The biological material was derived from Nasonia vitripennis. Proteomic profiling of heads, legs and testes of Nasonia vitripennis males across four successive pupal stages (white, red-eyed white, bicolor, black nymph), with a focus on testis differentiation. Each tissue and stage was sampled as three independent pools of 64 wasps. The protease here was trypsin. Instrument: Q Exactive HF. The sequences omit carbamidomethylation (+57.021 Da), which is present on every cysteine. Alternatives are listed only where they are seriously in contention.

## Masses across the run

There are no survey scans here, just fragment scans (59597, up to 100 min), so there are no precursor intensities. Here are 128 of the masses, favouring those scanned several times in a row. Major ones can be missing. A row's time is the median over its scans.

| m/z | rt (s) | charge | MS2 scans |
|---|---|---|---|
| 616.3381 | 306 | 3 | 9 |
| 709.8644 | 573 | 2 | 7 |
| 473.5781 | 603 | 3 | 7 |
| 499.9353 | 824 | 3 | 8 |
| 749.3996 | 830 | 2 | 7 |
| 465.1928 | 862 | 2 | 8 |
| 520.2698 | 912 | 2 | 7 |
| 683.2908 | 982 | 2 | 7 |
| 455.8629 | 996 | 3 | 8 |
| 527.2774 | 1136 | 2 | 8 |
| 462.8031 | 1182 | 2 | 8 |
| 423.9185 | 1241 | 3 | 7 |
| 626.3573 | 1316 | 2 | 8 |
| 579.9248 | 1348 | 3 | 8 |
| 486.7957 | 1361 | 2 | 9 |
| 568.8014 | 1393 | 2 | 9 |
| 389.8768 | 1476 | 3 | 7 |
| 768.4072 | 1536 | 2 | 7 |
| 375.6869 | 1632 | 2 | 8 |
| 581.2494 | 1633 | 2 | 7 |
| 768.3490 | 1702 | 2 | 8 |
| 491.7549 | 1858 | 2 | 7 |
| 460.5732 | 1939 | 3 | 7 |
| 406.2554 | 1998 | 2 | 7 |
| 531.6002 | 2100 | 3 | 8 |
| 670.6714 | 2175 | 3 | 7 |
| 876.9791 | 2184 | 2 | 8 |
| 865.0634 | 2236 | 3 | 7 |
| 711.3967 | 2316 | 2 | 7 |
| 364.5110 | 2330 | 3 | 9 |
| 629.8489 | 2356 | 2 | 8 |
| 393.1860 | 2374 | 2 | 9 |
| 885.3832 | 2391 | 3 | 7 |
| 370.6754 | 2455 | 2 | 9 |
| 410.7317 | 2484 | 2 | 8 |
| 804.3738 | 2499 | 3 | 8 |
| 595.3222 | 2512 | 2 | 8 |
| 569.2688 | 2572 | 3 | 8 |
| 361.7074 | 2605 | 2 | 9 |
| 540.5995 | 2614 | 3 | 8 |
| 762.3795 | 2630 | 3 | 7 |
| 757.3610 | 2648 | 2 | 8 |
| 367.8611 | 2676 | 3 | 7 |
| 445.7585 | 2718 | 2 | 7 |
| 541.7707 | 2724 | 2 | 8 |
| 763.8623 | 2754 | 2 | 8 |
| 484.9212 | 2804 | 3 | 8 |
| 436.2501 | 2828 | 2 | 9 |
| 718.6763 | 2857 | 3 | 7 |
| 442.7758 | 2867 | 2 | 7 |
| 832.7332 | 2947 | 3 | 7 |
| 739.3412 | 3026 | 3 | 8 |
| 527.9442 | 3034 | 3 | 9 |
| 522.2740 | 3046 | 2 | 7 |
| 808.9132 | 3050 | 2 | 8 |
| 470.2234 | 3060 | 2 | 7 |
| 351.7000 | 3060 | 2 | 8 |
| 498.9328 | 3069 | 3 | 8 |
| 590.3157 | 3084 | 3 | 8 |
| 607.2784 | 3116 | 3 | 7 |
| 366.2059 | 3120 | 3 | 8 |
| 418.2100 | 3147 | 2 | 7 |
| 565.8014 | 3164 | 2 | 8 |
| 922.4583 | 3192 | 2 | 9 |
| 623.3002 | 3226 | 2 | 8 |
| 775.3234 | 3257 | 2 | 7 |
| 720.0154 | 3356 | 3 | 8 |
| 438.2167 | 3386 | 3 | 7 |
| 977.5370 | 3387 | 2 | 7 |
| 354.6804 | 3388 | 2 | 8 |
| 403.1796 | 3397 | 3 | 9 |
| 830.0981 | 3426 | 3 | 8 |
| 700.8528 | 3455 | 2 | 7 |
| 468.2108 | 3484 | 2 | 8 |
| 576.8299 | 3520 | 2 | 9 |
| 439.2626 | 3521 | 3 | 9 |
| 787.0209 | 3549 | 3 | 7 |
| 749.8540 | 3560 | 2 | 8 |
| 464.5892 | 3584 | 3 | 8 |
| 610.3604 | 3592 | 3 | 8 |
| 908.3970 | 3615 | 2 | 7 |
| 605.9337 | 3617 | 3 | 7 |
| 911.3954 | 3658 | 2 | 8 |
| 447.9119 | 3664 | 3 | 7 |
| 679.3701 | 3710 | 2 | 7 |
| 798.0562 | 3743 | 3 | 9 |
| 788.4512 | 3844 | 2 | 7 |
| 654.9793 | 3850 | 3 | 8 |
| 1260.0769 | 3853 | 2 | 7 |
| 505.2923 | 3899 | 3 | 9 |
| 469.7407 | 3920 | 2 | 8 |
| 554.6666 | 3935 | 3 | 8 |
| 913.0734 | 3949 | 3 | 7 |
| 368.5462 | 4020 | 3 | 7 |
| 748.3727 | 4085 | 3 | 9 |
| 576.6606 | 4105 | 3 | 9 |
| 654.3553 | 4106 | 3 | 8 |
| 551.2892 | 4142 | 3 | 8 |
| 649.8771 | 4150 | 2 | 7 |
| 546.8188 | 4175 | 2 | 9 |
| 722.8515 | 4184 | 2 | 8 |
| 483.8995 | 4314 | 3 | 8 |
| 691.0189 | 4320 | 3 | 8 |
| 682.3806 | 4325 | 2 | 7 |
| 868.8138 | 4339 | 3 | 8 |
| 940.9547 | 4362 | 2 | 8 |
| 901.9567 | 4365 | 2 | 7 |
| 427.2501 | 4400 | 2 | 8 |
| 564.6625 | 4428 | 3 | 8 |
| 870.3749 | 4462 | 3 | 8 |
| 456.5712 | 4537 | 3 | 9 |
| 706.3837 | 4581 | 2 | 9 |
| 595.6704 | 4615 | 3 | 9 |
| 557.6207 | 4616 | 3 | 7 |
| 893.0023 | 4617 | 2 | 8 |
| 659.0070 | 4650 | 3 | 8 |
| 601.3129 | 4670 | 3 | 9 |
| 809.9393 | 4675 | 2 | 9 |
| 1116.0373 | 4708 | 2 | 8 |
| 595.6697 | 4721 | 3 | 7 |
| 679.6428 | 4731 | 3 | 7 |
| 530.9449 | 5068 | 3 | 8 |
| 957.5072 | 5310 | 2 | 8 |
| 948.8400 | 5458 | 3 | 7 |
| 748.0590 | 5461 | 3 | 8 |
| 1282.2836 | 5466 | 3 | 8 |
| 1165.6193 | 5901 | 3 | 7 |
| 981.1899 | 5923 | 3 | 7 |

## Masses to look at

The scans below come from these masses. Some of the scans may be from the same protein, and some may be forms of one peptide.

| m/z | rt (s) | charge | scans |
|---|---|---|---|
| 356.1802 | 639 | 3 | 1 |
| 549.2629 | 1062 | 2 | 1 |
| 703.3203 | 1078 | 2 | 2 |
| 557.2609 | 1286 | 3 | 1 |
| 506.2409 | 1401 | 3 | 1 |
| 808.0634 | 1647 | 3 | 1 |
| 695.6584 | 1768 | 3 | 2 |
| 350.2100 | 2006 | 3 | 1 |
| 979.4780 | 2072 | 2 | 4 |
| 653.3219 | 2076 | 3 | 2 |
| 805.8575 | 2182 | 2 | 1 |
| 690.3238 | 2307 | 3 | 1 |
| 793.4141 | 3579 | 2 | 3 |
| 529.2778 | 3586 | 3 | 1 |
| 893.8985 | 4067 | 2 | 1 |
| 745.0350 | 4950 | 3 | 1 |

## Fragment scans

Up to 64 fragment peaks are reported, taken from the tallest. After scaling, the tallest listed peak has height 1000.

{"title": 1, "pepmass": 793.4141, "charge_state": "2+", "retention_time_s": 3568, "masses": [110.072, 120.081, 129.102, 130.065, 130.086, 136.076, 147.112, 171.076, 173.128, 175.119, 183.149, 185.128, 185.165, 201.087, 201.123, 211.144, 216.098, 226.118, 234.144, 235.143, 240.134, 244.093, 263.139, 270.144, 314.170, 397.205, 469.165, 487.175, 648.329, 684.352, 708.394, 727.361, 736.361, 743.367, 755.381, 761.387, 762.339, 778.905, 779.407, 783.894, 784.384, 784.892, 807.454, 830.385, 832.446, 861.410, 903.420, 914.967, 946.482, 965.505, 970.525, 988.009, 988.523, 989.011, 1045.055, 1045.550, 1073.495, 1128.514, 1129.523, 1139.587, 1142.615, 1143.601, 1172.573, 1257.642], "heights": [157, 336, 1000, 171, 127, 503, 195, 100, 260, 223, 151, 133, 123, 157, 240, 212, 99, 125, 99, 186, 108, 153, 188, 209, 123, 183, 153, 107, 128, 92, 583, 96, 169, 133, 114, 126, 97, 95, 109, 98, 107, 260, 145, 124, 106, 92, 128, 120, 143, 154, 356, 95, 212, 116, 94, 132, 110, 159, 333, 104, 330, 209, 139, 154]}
First choice: TVQDPVNALAETATR - high
Peak annotations: 175.119 (y1); 648.329 (y6); 832.446 (y8); 946.482 (y9); 1045.550 (y10); 1142.615 (y11); 1257.642 (y12); 201.123 (b2); 684.352 (y13-H2O 2+); 736.361 (b7-H2O); 173.128 (a2); 784.892 (p-NH3 2+)

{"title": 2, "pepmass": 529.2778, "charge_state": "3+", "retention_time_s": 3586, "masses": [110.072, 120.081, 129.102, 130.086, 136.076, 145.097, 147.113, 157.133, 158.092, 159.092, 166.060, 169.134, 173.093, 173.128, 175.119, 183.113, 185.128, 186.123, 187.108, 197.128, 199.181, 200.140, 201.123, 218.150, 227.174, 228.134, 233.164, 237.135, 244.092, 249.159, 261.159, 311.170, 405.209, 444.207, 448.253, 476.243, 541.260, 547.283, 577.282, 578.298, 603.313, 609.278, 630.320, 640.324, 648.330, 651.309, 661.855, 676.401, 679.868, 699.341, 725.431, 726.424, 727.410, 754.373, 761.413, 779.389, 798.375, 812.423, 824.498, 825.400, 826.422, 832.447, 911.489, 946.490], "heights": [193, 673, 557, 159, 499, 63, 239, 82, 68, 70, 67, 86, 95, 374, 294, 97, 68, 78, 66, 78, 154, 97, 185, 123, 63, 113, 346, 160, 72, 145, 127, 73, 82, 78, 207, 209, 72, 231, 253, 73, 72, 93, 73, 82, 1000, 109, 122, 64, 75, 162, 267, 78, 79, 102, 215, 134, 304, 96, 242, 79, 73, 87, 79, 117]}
Same neutral mass as scan 1, in a different charge state and at about the same time. Shared peaks include that scan's b2, y1, y6, y8 and y9.
First choice: TVQDPVNALAETATR - high
Peak annotations: 175.119 (y1); 448.253 (y4); 648.330 (y6); 761.413 (y7); 832.447 (y8); 946.490 (y9); 201.123 (b2); 444.207 (b4); 541.260 (b5); 640.324 (b6); 754.373 (b7); 825.400 (b8); 158.092 (y1-NH3); 630.320 (y6-H2O); 183.113 (b2-H2O); 311.170 (b3-H2O); 173.128 (a2)

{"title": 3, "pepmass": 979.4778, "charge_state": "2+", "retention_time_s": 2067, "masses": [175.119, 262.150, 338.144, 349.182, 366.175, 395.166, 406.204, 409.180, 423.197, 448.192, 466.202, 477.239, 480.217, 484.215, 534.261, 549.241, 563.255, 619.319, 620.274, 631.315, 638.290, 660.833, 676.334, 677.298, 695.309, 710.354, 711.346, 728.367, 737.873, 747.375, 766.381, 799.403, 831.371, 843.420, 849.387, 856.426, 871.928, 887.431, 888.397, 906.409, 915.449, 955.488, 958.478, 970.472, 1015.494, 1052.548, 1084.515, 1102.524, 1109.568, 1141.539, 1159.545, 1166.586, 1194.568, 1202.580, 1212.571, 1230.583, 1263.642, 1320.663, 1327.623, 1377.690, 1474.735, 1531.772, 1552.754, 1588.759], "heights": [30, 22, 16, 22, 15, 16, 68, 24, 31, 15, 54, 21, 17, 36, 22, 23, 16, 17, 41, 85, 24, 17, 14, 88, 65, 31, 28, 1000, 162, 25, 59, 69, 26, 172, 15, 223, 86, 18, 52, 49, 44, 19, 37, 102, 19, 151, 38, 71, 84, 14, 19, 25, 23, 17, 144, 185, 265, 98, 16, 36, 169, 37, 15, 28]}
First choice: GASGPGGPGGPGGPVGAPPGAGSSR - high
Peak annotations: 175.119 (y1); 262.150 (y2); 349.182 (y3); 406.204 (y4); 477.239 (y5); 534.261 (y6); 631.315 (y7); 728.367 (y8); 799.403 (y9); 856.426 (y10); 955.488 (y11); 1052.548 (y12); 1109.568 (y13); 1166.586 (y14); 1263.642 (y15); 1320.663 (y16); 660.833 (y16 2+); 1377.690 (y17); 1474.735 (y18); 737.873 (y18 2+); 766.381 (y19 2+); 843.420 (y21 2+); 871.928 (y22 2+); 915.449 (y23 2+); 484.215 (b7); 638.290 (b9); 695.309 (b10); 849.387 (b12); 906.409 (b13); 1102.524 (b15); 1159.545 (b16); 1230.583 (b17); 1552.754 (b21); 710.354 (y8-H2O); 711.346 (y8-NH3); 409.180 (b6-H2O); 466.202 (b7-H2O); 563.255 (b8-H2O); 620.274 (b9-H2O); 677.298 (b10-H2O); 831.371 (b12-H2O); 888.397 (b13-H2O); 1084.515 (b15-H2O); 1141.539 (b16-H2O); 1212.571 (b17-H2O); 970.472 (p-H2O 2+); 366.175 (int PGGPG); 423.197 (int PGGPGG)

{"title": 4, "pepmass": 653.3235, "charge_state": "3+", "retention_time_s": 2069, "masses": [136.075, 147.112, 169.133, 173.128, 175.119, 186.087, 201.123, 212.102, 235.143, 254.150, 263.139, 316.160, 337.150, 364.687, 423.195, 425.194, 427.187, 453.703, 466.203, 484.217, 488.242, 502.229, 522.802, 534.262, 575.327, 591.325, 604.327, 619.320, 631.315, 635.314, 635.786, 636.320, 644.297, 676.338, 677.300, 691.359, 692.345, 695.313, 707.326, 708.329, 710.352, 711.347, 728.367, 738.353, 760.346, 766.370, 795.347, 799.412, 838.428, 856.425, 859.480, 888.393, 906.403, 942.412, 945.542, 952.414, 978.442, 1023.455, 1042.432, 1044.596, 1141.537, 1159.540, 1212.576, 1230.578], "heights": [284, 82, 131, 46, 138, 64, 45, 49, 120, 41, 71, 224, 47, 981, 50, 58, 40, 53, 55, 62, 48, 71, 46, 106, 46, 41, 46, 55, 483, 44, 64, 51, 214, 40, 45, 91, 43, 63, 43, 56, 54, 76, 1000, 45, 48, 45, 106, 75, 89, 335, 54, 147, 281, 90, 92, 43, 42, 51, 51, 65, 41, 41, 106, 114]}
Same neutral mass as scan 3, in a different charge state and at about the same time. Recurring here: scan 3's b16, b17, y1, y6, y7, y8, y9 and y10.
First choice: GASGPGGPGGPGGPVGAPPGAGSSR - fairly high
Peak annotations: 175.119 (y1); 534.262 (y6); 631.315 (y7); 316.160 (y7 2+); 728.367 (y8); 364.687 (y8 2+); 799.412 (y9); 856.425 (y10); 484.217 (b7); 695.313 (b10); 906.403 (b13); 1159.540 (b16); 1230.578 (b17); 710.352 (y8-H2O); 711.347 (y8-NH3); 466.203 (b7-H2O); 677.300 (b10-H2O); 888.393 (b13-H2O); 1141.537 (b16-H2O); 1212.576 (b17-H2O); 186.087 (int GAG); 212.102 (int GPG); 254.150 (int GPV); 423.195 (int PGGPGG)

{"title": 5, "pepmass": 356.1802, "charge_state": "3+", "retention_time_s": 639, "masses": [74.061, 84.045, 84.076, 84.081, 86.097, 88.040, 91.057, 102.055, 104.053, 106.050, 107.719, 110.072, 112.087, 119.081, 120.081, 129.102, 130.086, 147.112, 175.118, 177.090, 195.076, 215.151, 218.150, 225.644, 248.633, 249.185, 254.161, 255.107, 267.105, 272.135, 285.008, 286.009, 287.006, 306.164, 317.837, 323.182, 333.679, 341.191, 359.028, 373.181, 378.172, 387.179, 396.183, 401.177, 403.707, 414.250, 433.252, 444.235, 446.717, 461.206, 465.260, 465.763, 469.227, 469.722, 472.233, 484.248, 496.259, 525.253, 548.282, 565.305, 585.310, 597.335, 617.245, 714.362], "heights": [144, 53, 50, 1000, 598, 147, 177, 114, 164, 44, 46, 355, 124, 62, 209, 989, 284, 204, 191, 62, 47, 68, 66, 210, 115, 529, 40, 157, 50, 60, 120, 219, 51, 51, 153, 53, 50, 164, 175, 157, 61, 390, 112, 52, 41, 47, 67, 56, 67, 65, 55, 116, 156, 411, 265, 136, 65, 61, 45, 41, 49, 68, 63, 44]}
First choice: DRETDRFK - high
Peak annotations: 147.112 (y1); 74.061 (y1 2+); 225.644 (y3 2+); 565.305 (y4); 333.679 (y5 2+); 317.837 (y7 3+); 272.135 (b2); 401.177 (b3); 617.245 (b5); 387.179 (b6 2+); 129.102 (y1-H2O); 130.086 (y1-NH3); 433.252 (y3-NH3); 548.282 (y4-NH3); 255.107 (b2-NH3); 378.172 (b6-H2O 2+); 88.040 (a1); 373.181 (a3); 84.045 (imm. E-H2O); 84.081 (imm. K-NH3); 102.055 (imm. E); 112.087 (imm. R-NH3); 120.081 (imm. F)
Looks chimeric with: RPSMIEHAK, charge 3, m/z 356.86; its peaks: 218.150 (y2); 254.161 (b2); 341.191 (b3); 472.233 (b4); 484.248 (y4); 597.335 (y5); 714.362 (b6)

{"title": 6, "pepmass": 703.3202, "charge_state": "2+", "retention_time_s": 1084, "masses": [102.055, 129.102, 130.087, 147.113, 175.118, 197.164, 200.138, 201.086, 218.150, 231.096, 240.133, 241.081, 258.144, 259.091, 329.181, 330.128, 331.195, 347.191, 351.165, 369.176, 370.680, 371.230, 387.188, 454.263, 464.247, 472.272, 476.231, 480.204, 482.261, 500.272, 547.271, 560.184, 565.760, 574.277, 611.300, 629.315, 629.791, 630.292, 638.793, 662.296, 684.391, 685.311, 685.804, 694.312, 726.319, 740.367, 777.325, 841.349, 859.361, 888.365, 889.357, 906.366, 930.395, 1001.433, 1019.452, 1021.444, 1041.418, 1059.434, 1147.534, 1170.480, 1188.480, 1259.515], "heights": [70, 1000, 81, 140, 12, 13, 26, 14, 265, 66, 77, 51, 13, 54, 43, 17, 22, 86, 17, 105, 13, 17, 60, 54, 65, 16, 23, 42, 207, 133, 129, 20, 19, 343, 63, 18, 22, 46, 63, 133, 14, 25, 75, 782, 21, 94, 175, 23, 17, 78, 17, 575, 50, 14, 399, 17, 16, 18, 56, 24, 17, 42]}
First choice: EEKIEDDAEEAK - high
Peak annotations: 147.113 (y1); 218.150 (y2); 347.191 (y3); 476.231 (y4); 547.271 (y5); 662.296 (y6); 777.325 (y7); 906.366 (y8); 1019.452 (y9); 1147.534 (y10); 574.277 (y10 2+); 638.793 (y11 2+); 259.091 (b2); 387.188 (b3); 500.272 (b4); 629.315 (b5); 859.361 (b7); 930.395 (b8); 1059.434 (b9); 1188.480 (b10); 1259.515 (b11); 129.102 (y1-H2O); 130.087 (y1-NH3); 200.138 (y2-H2O); 329.181 (y3-H2O); 888.365 (y8-H2O); 889.357 (y8-NH3); 1001.433 (y9-H2O); 565.760 (y10-NH3 2+); 629.791 (y11-H2O 2+); 630.292 (y11-NH3 2+); 241.081 (b2-H2O); 369.176 (b3-H2O); 482.261 (b4-H2O); 611.300 (b5-H2O); 726.319 (b6-H2O); 841.349 (b7-H2O); 1041.418 (b9-H2O); 1170.480 (b10-H2O); 102.055 (a1); 231.096 (a2); 472.272 (a4); 694.312 (p-H2O 2+); 201.086 (int AE); 240.133 (int EK-H2O); 258.144 (int EK); 330.128 (int AEE); 371.230 (int EKI)

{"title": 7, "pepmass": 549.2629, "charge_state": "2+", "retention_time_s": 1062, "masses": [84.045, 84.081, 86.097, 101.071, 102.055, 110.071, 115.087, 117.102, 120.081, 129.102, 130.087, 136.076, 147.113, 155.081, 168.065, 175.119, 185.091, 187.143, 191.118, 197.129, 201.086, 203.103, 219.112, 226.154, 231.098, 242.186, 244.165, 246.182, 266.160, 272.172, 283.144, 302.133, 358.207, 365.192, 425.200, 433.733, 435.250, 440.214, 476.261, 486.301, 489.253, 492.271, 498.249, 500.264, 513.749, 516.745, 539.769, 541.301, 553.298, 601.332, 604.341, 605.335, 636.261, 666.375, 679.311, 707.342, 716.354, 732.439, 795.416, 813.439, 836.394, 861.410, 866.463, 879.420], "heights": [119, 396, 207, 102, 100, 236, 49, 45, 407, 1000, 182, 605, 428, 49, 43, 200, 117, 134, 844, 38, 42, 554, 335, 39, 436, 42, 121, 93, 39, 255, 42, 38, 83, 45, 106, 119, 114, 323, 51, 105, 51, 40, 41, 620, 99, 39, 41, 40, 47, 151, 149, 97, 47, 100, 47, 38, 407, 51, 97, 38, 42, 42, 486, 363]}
First choice: unknown

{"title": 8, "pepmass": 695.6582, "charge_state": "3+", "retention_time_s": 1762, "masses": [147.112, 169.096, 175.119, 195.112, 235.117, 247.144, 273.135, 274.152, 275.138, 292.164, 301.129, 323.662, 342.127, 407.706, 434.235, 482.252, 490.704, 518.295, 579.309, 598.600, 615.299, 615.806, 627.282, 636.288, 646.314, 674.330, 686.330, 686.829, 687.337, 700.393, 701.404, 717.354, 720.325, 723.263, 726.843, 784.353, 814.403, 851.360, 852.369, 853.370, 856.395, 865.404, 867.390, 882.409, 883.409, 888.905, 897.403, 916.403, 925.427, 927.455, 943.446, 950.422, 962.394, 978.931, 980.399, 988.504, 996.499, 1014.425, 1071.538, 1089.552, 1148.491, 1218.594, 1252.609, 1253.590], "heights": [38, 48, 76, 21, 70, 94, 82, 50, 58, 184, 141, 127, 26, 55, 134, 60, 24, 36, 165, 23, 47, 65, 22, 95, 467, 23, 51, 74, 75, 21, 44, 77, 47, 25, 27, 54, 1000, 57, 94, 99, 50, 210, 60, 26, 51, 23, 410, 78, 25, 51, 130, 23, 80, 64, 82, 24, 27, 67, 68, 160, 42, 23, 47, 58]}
First choice: KYPEDSFM[+15.9949]KEPAPDTTGR - high
Peak annotations: 175.119 (y1); 434.235 (y4); 275.138 (y5 2+); 646.314 (y6); 323.662 (y6 2+); 717.354 (y7); 814.403 (y8); 407.706 (y8 2+); 943.446 (y9); 1071.538 (y10); 1218.594 (y11); 726.843 (y13 2+); 784.353 (y14 2+); 897.403 (y16 2+); 598.600 (y16 3+); 978.931 (y17 2+); 292.164 (b2); 195.112 (b3 2+); 720.325 (b6); 867.390 (b7); 1014.425 (b8); 636.288 (b10 2+); 925.427 (y9-H2O); 674.330 (y12-H2O 2+); 865.404 (y16-CH4SO 2+); 888.905 (y16-NH3 2+); 274.152 (b2-H2O); 950.422 (b8-CH4SO); 627.282 (b10-H2O 2+); 169.096 (int PA); 342.127 (int PED); 723.263 (int PEDSFM[+15.9949])

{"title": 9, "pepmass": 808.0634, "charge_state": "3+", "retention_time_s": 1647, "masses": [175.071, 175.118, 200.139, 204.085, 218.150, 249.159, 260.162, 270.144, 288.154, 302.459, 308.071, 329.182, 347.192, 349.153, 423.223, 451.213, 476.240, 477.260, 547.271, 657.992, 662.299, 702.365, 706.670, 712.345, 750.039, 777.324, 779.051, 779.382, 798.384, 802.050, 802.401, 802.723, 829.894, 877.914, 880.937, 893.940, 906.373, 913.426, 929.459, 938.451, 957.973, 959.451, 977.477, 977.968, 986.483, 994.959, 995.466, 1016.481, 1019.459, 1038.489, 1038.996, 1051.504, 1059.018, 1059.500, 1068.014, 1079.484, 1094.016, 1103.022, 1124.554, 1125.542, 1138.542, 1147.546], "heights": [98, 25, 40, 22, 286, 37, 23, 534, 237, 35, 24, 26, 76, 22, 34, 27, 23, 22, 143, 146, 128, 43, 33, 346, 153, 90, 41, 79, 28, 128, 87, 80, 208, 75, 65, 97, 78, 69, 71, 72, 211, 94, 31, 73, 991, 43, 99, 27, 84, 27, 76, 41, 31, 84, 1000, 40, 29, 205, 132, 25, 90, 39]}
Against scan 6, the neutral mass is about 1016.54 Da heavier. Recurring here: scan 6's y3, y4, y5, y6, y7, y8, y9 and y10.
First choice: SSIYGGAKPREEKIEDDAEEAK - high
Peak annotations: 218.150 (y2); 347.192 (y3); 476.240 (y4); 547.271 (y5); 662.299 (y6); 777.324 (y7); 906.373 (y8); 1019.459 (y9); 1147.546 (y10); 829.894 (y14 2+); 893.940 (y15 2+); 929.459 (y16 2+); 957.973 (y17 2+); 986.483 (y18 2+); 1068.014 (y19 2+); 712.345 (y19 3+); 1124.554 (y20 2+); 750.039 (y20 3+); 779.051 (y21 3+); 175.071 (b2); 288.154 (b3); 451.213 (b4); 702.365 (b13 2+); 880.937 (b16 2+); 938.451 (b17 2+); 1038.489 (b19 2+); 1103.022 (b20 2+); 1138.542 (b21 2+); 200.139 (y2-H2O); 329.182 (y3-H2O); 977.477 (y18-H2O 2+); 977.968 (y18-NH3 2+); 1059.018 (y19-H2O 2+); 1059.500 (y19-NH3 2+); 270.144 (b3-H2O); 1094.016 (b20-H2O 2+); 260.162 (a3); 423.223 (a4); 802.050 (p-H2O 3+); 779.382 (y21 3+ isotope)

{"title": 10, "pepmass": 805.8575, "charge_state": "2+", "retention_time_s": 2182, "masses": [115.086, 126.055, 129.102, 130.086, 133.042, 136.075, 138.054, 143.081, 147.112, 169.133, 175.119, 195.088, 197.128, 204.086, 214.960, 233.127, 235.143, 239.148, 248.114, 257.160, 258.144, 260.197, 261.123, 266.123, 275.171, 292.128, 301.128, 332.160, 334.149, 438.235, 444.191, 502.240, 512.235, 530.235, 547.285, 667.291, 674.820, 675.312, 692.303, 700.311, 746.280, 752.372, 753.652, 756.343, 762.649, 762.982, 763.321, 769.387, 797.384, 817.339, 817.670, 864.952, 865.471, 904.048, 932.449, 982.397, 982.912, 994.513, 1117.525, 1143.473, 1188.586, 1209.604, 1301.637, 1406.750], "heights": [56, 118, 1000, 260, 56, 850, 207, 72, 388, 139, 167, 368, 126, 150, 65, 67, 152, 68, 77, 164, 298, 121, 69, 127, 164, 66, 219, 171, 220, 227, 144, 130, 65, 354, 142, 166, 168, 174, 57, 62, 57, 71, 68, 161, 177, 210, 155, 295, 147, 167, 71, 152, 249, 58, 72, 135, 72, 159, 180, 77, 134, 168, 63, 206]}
First choice: unknown

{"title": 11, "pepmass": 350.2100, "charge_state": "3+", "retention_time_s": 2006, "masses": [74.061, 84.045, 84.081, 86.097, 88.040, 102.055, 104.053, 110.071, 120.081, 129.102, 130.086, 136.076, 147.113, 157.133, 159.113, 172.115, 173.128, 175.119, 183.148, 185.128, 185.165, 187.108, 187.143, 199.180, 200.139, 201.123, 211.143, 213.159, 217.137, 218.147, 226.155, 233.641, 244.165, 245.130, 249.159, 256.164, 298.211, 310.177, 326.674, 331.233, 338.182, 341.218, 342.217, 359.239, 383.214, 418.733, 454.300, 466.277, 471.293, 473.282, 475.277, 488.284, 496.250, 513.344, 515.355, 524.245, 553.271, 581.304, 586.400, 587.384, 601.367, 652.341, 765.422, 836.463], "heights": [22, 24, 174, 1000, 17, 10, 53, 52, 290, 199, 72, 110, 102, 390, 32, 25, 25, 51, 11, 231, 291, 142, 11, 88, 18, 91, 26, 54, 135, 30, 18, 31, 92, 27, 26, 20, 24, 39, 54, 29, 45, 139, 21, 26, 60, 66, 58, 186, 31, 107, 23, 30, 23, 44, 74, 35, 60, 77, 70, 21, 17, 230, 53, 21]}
First choice: VIALADYRK - high
Peak annotations: 147.113 (y1); 74.061 (y1 2+); 466.277 (y3); 233.641 (y3 2+); 581.304 (y4); 652.341 (y5); 326.674 (y5 2+); 765.422 (y6); 383.214 (y6 2+); 836.463 (y7); 418.733 (y7 2+); 475.277 (y8 2+); 213.159 (b2); 129.102 (y1-H2O); 130.086 (y1-NH3); 185.165 (a2); 157.133 (int IA-CO); 185.128 (int IA); 256.164 (int ALA); 298.211 (int IAL); 84.081 (imm. K-NH3); 86.097 (imm. L/I); 88.040 (imm. D); 136.076 (imm. Y)

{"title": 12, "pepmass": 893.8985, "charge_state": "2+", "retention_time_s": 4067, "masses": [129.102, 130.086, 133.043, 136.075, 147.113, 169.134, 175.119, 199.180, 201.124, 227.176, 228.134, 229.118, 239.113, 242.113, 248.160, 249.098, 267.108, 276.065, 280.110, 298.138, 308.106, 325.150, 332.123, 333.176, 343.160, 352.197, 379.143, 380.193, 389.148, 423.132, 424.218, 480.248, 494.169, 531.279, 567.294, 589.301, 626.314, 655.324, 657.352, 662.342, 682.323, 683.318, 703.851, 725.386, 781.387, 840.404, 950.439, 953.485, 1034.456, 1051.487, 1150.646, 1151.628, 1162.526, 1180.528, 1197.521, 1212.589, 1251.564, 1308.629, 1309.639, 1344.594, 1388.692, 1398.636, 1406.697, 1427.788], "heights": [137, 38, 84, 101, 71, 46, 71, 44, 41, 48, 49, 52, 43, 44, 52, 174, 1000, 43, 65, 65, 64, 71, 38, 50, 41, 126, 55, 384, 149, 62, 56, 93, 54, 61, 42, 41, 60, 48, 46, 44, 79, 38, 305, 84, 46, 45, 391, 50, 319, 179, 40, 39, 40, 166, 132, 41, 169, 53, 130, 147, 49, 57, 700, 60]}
First choice: IDCFAETPCNVFGEK - fairly high
Peak annotations: 147.113 (y1); 333.176 (y3); 480.248 (y4); 950.439 (y8); 1051.487 (y9); 1180.528 (y10); 1251.564 (y11); 1398.636 (y12); 229.118 (b2); 389.148 (b3); 129.102 (y1-H2O); 130.086 (y1-NH3); 1034.456 (y9-NH3); 1162.526 (y10-H2O); 201.124 (a2); 379.143 (int CFA); 423.132 (int DCF); 494.169 (int DCFA); 133.043 (imm. C(cam))

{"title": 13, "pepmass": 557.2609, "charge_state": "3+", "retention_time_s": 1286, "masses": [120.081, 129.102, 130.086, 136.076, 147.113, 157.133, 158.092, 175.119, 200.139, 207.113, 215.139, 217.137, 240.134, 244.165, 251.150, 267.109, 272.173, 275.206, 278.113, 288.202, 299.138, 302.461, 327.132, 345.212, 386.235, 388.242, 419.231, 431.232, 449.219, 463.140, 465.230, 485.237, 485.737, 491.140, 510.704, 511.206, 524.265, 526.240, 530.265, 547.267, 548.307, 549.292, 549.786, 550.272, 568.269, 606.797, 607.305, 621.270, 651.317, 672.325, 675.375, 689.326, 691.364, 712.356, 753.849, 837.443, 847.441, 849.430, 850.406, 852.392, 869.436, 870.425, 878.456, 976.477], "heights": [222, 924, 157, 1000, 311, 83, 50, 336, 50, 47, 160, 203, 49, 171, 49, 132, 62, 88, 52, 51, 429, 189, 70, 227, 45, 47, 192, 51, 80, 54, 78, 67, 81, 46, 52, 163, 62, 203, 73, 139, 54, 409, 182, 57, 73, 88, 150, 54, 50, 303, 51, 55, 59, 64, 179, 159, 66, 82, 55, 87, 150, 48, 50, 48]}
First choice: YYMDKPEADRPER - high
Peak annotations: 175.119 (y1); 485.237 (y8 2+); 549.292 (y9 2+); 606.797 (y10 2+); 672.325 (y11 2+); 753.849 (y12 2+); 327.132 (b2); 158.092 (y1-NH3); 299.138 (a2); 136.076 (imm. Y); 485.737 (y8 2+ isotope)

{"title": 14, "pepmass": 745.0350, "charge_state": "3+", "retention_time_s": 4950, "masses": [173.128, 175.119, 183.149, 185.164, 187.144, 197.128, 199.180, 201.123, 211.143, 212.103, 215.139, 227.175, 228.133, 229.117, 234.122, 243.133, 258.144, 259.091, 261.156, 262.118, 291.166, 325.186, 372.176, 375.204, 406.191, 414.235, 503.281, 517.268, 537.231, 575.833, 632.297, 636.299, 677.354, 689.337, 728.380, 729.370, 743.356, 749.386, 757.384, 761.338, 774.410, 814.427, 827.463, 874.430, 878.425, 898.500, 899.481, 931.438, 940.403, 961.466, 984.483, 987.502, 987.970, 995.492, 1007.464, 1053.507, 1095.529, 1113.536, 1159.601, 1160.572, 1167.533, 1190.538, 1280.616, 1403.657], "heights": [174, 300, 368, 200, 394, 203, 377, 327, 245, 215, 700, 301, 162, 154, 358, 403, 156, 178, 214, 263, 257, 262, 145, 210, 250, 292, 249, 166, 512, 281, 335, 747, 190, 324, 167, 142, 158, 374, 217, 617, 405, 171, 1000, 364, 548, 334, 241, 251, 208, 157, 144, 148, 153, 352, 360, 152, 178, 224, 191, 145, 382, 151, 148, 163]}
First choice: ELNQEKLEELEEIVMDSGK - high
Peak annotations: 291.166 (y3); 406.191 (y4); 537.231 (y5); 636.299 (y6); 749.386 (y7); 878.425 (y8); 1007.464 (y9); 243.133 (b2); 1113.536 (b9); 1095.529 (b9-H2O); 215.139 (a2); 372.176 (int LEE)

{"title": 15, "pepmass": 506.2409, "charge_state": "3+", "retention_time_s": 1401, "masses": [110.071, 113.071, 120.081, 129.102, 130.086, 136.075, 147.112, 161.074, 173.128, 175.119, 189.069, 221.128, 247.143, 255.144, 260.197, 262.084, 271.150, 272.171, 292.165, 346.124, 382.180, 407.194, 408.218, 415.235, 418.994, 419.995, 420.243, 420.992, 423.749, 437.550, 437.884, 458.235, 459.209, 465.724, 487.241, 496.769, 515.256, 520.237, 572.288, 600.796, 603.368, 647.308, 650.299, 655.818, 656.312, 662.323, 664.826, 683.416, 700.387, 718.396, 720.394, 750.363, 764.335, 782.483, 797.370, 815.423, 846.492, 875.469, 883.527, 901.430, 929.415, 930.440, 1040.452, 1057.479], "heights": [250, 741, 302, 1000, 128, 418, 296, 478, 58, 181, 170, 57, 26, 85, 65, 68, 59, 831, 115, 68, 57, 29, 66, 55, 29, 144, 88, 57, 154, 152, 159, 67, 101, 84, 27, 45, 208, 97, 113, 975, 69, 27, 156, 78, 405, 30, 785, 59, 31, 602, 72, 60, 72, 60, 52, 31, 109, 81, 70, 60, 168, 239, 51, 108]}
First choice: GMQGGRPGGGFGGEPR - high
Peak annotations: 175.119 (y1); 272.171 (y2); 458.235 (y4); 515.256 (y5); 662.323 (y6); 930.440 (y10); 465.724 (y10 2+); 572.288 (y12 2+); 600.796 (y13 2+); 664.826 (y14 2+); 189.069 (b2); 255.144 (y2-NH3); 655.818 (y14-H2O 2+); 656.312 (y14-NH3 2+); 161.074 (a2); 271.150 (int GGR); 120.081 (imm. F)
Looks chimeric with: YKDTELIK, charge 2, m/z 505.28; its peaks: 147.112 (y1); 260.197 (y2); 292.165 (b2); 407.194 (b3); 603.368 (y5); 718.396 (y6); 750.363 (b6); 846.492 (y7)

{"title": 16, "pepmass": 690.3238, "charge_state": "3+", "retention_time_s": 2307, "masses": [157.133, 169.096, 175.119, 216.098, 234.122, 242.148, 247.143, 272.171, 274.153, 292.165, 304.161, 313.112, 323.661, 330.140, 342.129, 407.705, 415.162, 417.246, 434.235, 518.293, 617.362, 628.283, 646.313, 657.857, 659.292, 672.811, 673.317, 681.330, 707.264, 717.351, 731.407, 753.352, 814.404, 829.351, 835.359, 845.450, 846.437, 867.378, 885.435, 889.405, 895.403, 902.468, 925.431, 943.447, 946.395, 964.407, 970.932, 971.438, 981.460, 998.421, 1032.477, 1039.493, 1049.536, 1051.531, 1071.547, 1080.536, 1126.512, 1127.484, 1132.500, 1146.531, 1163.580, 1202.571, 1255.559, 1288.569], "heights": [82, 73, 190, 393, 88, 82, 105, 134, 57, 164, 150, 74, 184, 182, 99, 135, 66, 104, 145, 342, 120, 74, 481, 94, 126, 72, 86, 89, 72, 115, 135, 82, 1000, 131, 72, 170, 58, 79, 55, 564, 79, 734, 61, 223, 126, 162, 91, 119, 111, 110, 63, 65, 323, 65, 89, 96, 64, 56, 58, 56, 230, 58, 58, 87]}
Compared with scan 8, this peptide measures about 16.00 Da lighter. The peaks in common include that scan's y4, y6, y6 2+, y7, y8, y8 2+, y9 and y10. Moved by the same mass, divided by the ion's charge: that scan's b8 to 998.421, b10 2+ to 628.283, y11 to 1202.571, y16 2+ to 889.405, y17 2+ to 970.932.
First choice: KYPEDSFMKEPAPDTTGR - high
Peak annotations: 175.119 (y1); 434.235 (y4); 646.313 (y6); 323.661 (y6 2+); 717.351 (y7); 814.404 (y8); 407.705 (y8 2+); 943.447 (y9); 1071.547 (y10); 1202.571 (y11); 889.405 (y16 2+); 970.932 (y17 2+); 292.165 (b2); 867.378 (b7); 998.421 (b8); 1126.512 (b9); 1255.559 (b10); 628.283 (b10 2+); 925.431 (y9-H2O); 274.153 (b2-H2O); 169.096 (int PA); 342.129 (int PED); 707.264 (int PEDSFM); 971.438 (y17 2+ isotope)
Looks chimeric with: TNNFGNNVTIER, charge 2, m/z 689.84; its peaks: 216.098 (b2); 304.161 (y2); 330.140 (b3); 417.246 (y3); 518.293 (y4); 617.362 (y5); 731.407 (y6); 845.450 (y7); 902.468 (y8); 1049.536 (y9); 1163.580 (y10)

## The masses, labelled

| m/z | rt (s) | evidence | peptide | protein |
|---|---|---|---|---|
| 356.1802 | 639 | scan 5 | DRETDRFK | Eukaryotic translation initiation factor 4H (A0A7M7HD04) |
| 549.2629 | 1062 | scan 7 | unassigned | - |
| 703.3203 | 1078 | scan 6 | EEKIEDDAEEAK | Eukaryotic translation initiation factor 4H (A0A7M7HD04) |
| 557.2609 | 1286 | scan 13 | YYMDKPEADRPER | Ubiquitin-like domain-containing protein (A0A7M7T9E3) |
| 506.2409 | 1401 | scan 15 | GMQGGRPGGGFGGEPR | Eukaryotic translation initiation factor 4H (A0A7M7HD04) |
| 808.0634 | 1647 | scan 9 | SSIYGGAKPREEKIEDDAEEAK | Eukaryotic translation initiation factor 4H (A0A7M7HD04) |
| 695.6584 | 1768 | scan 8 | KYPEDSFM[+15.9949]KEPAPDTTGR | Eukaryotic translation initiation factor 4H (A0A7M7HD04) |
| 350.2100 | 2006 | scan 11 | VIALADYRK | Nucleolar protein 56 (A0A7M7IWG8) |
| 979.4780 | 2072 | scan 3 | GASGPGGPGGPGGPVGAPPGAGSSR | Eukaryotic translation initiation factor 4H (A0A7M7HD04) |
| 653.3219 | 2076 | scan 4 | GASGPGGPGGPGGPVGAPPGAGSSR | Eukaryotic translation initiation factor 4H (A0A7M7HD04) |
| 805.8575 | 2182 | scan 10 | unassigned | - |
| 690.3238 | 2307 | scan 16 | KYPEDSFMKEPAPDTTGR | Eukaryotic translation initiation factor 4H (A0A7M7HD04) |
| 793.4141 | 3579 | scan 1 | TVQDPVNALAETATR | Eukaryotic translation initiation factor 4H (A0A7M7HD04) |
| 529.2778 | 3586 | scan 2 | TVQDPVNALAETATR | Eukaryotic translation initiation factor 4H (A0A7M7HD04) |
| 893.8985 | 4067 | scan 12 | IDCFAETPCNVFGEK | Nucleolar protein 56 (A0A7M7IWG8) |
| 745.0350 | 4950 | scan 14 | ELNQEKLEELEEIVMDSGK | Nucleolar protein 56 (A0A7M7IWG8) |

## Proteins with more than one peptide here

- Scans 1, 2, 3, 4, 5, 6, 8, 9, 15 and 16: 7 peptides of Eukaryotic translation initiation factor 4H (100114300, A0A7M7HD04). These scans cover residues 61-68, 151-166, 191-215, 228-245 and 254-290 of its 290 residues.
- Scans 11, 12 and 14: 3 peptides of Nucleolar protein 56 (A0A7M7IWG8). These scans cover residues 224-242, 273-281 and 384-398 of its 499 residues.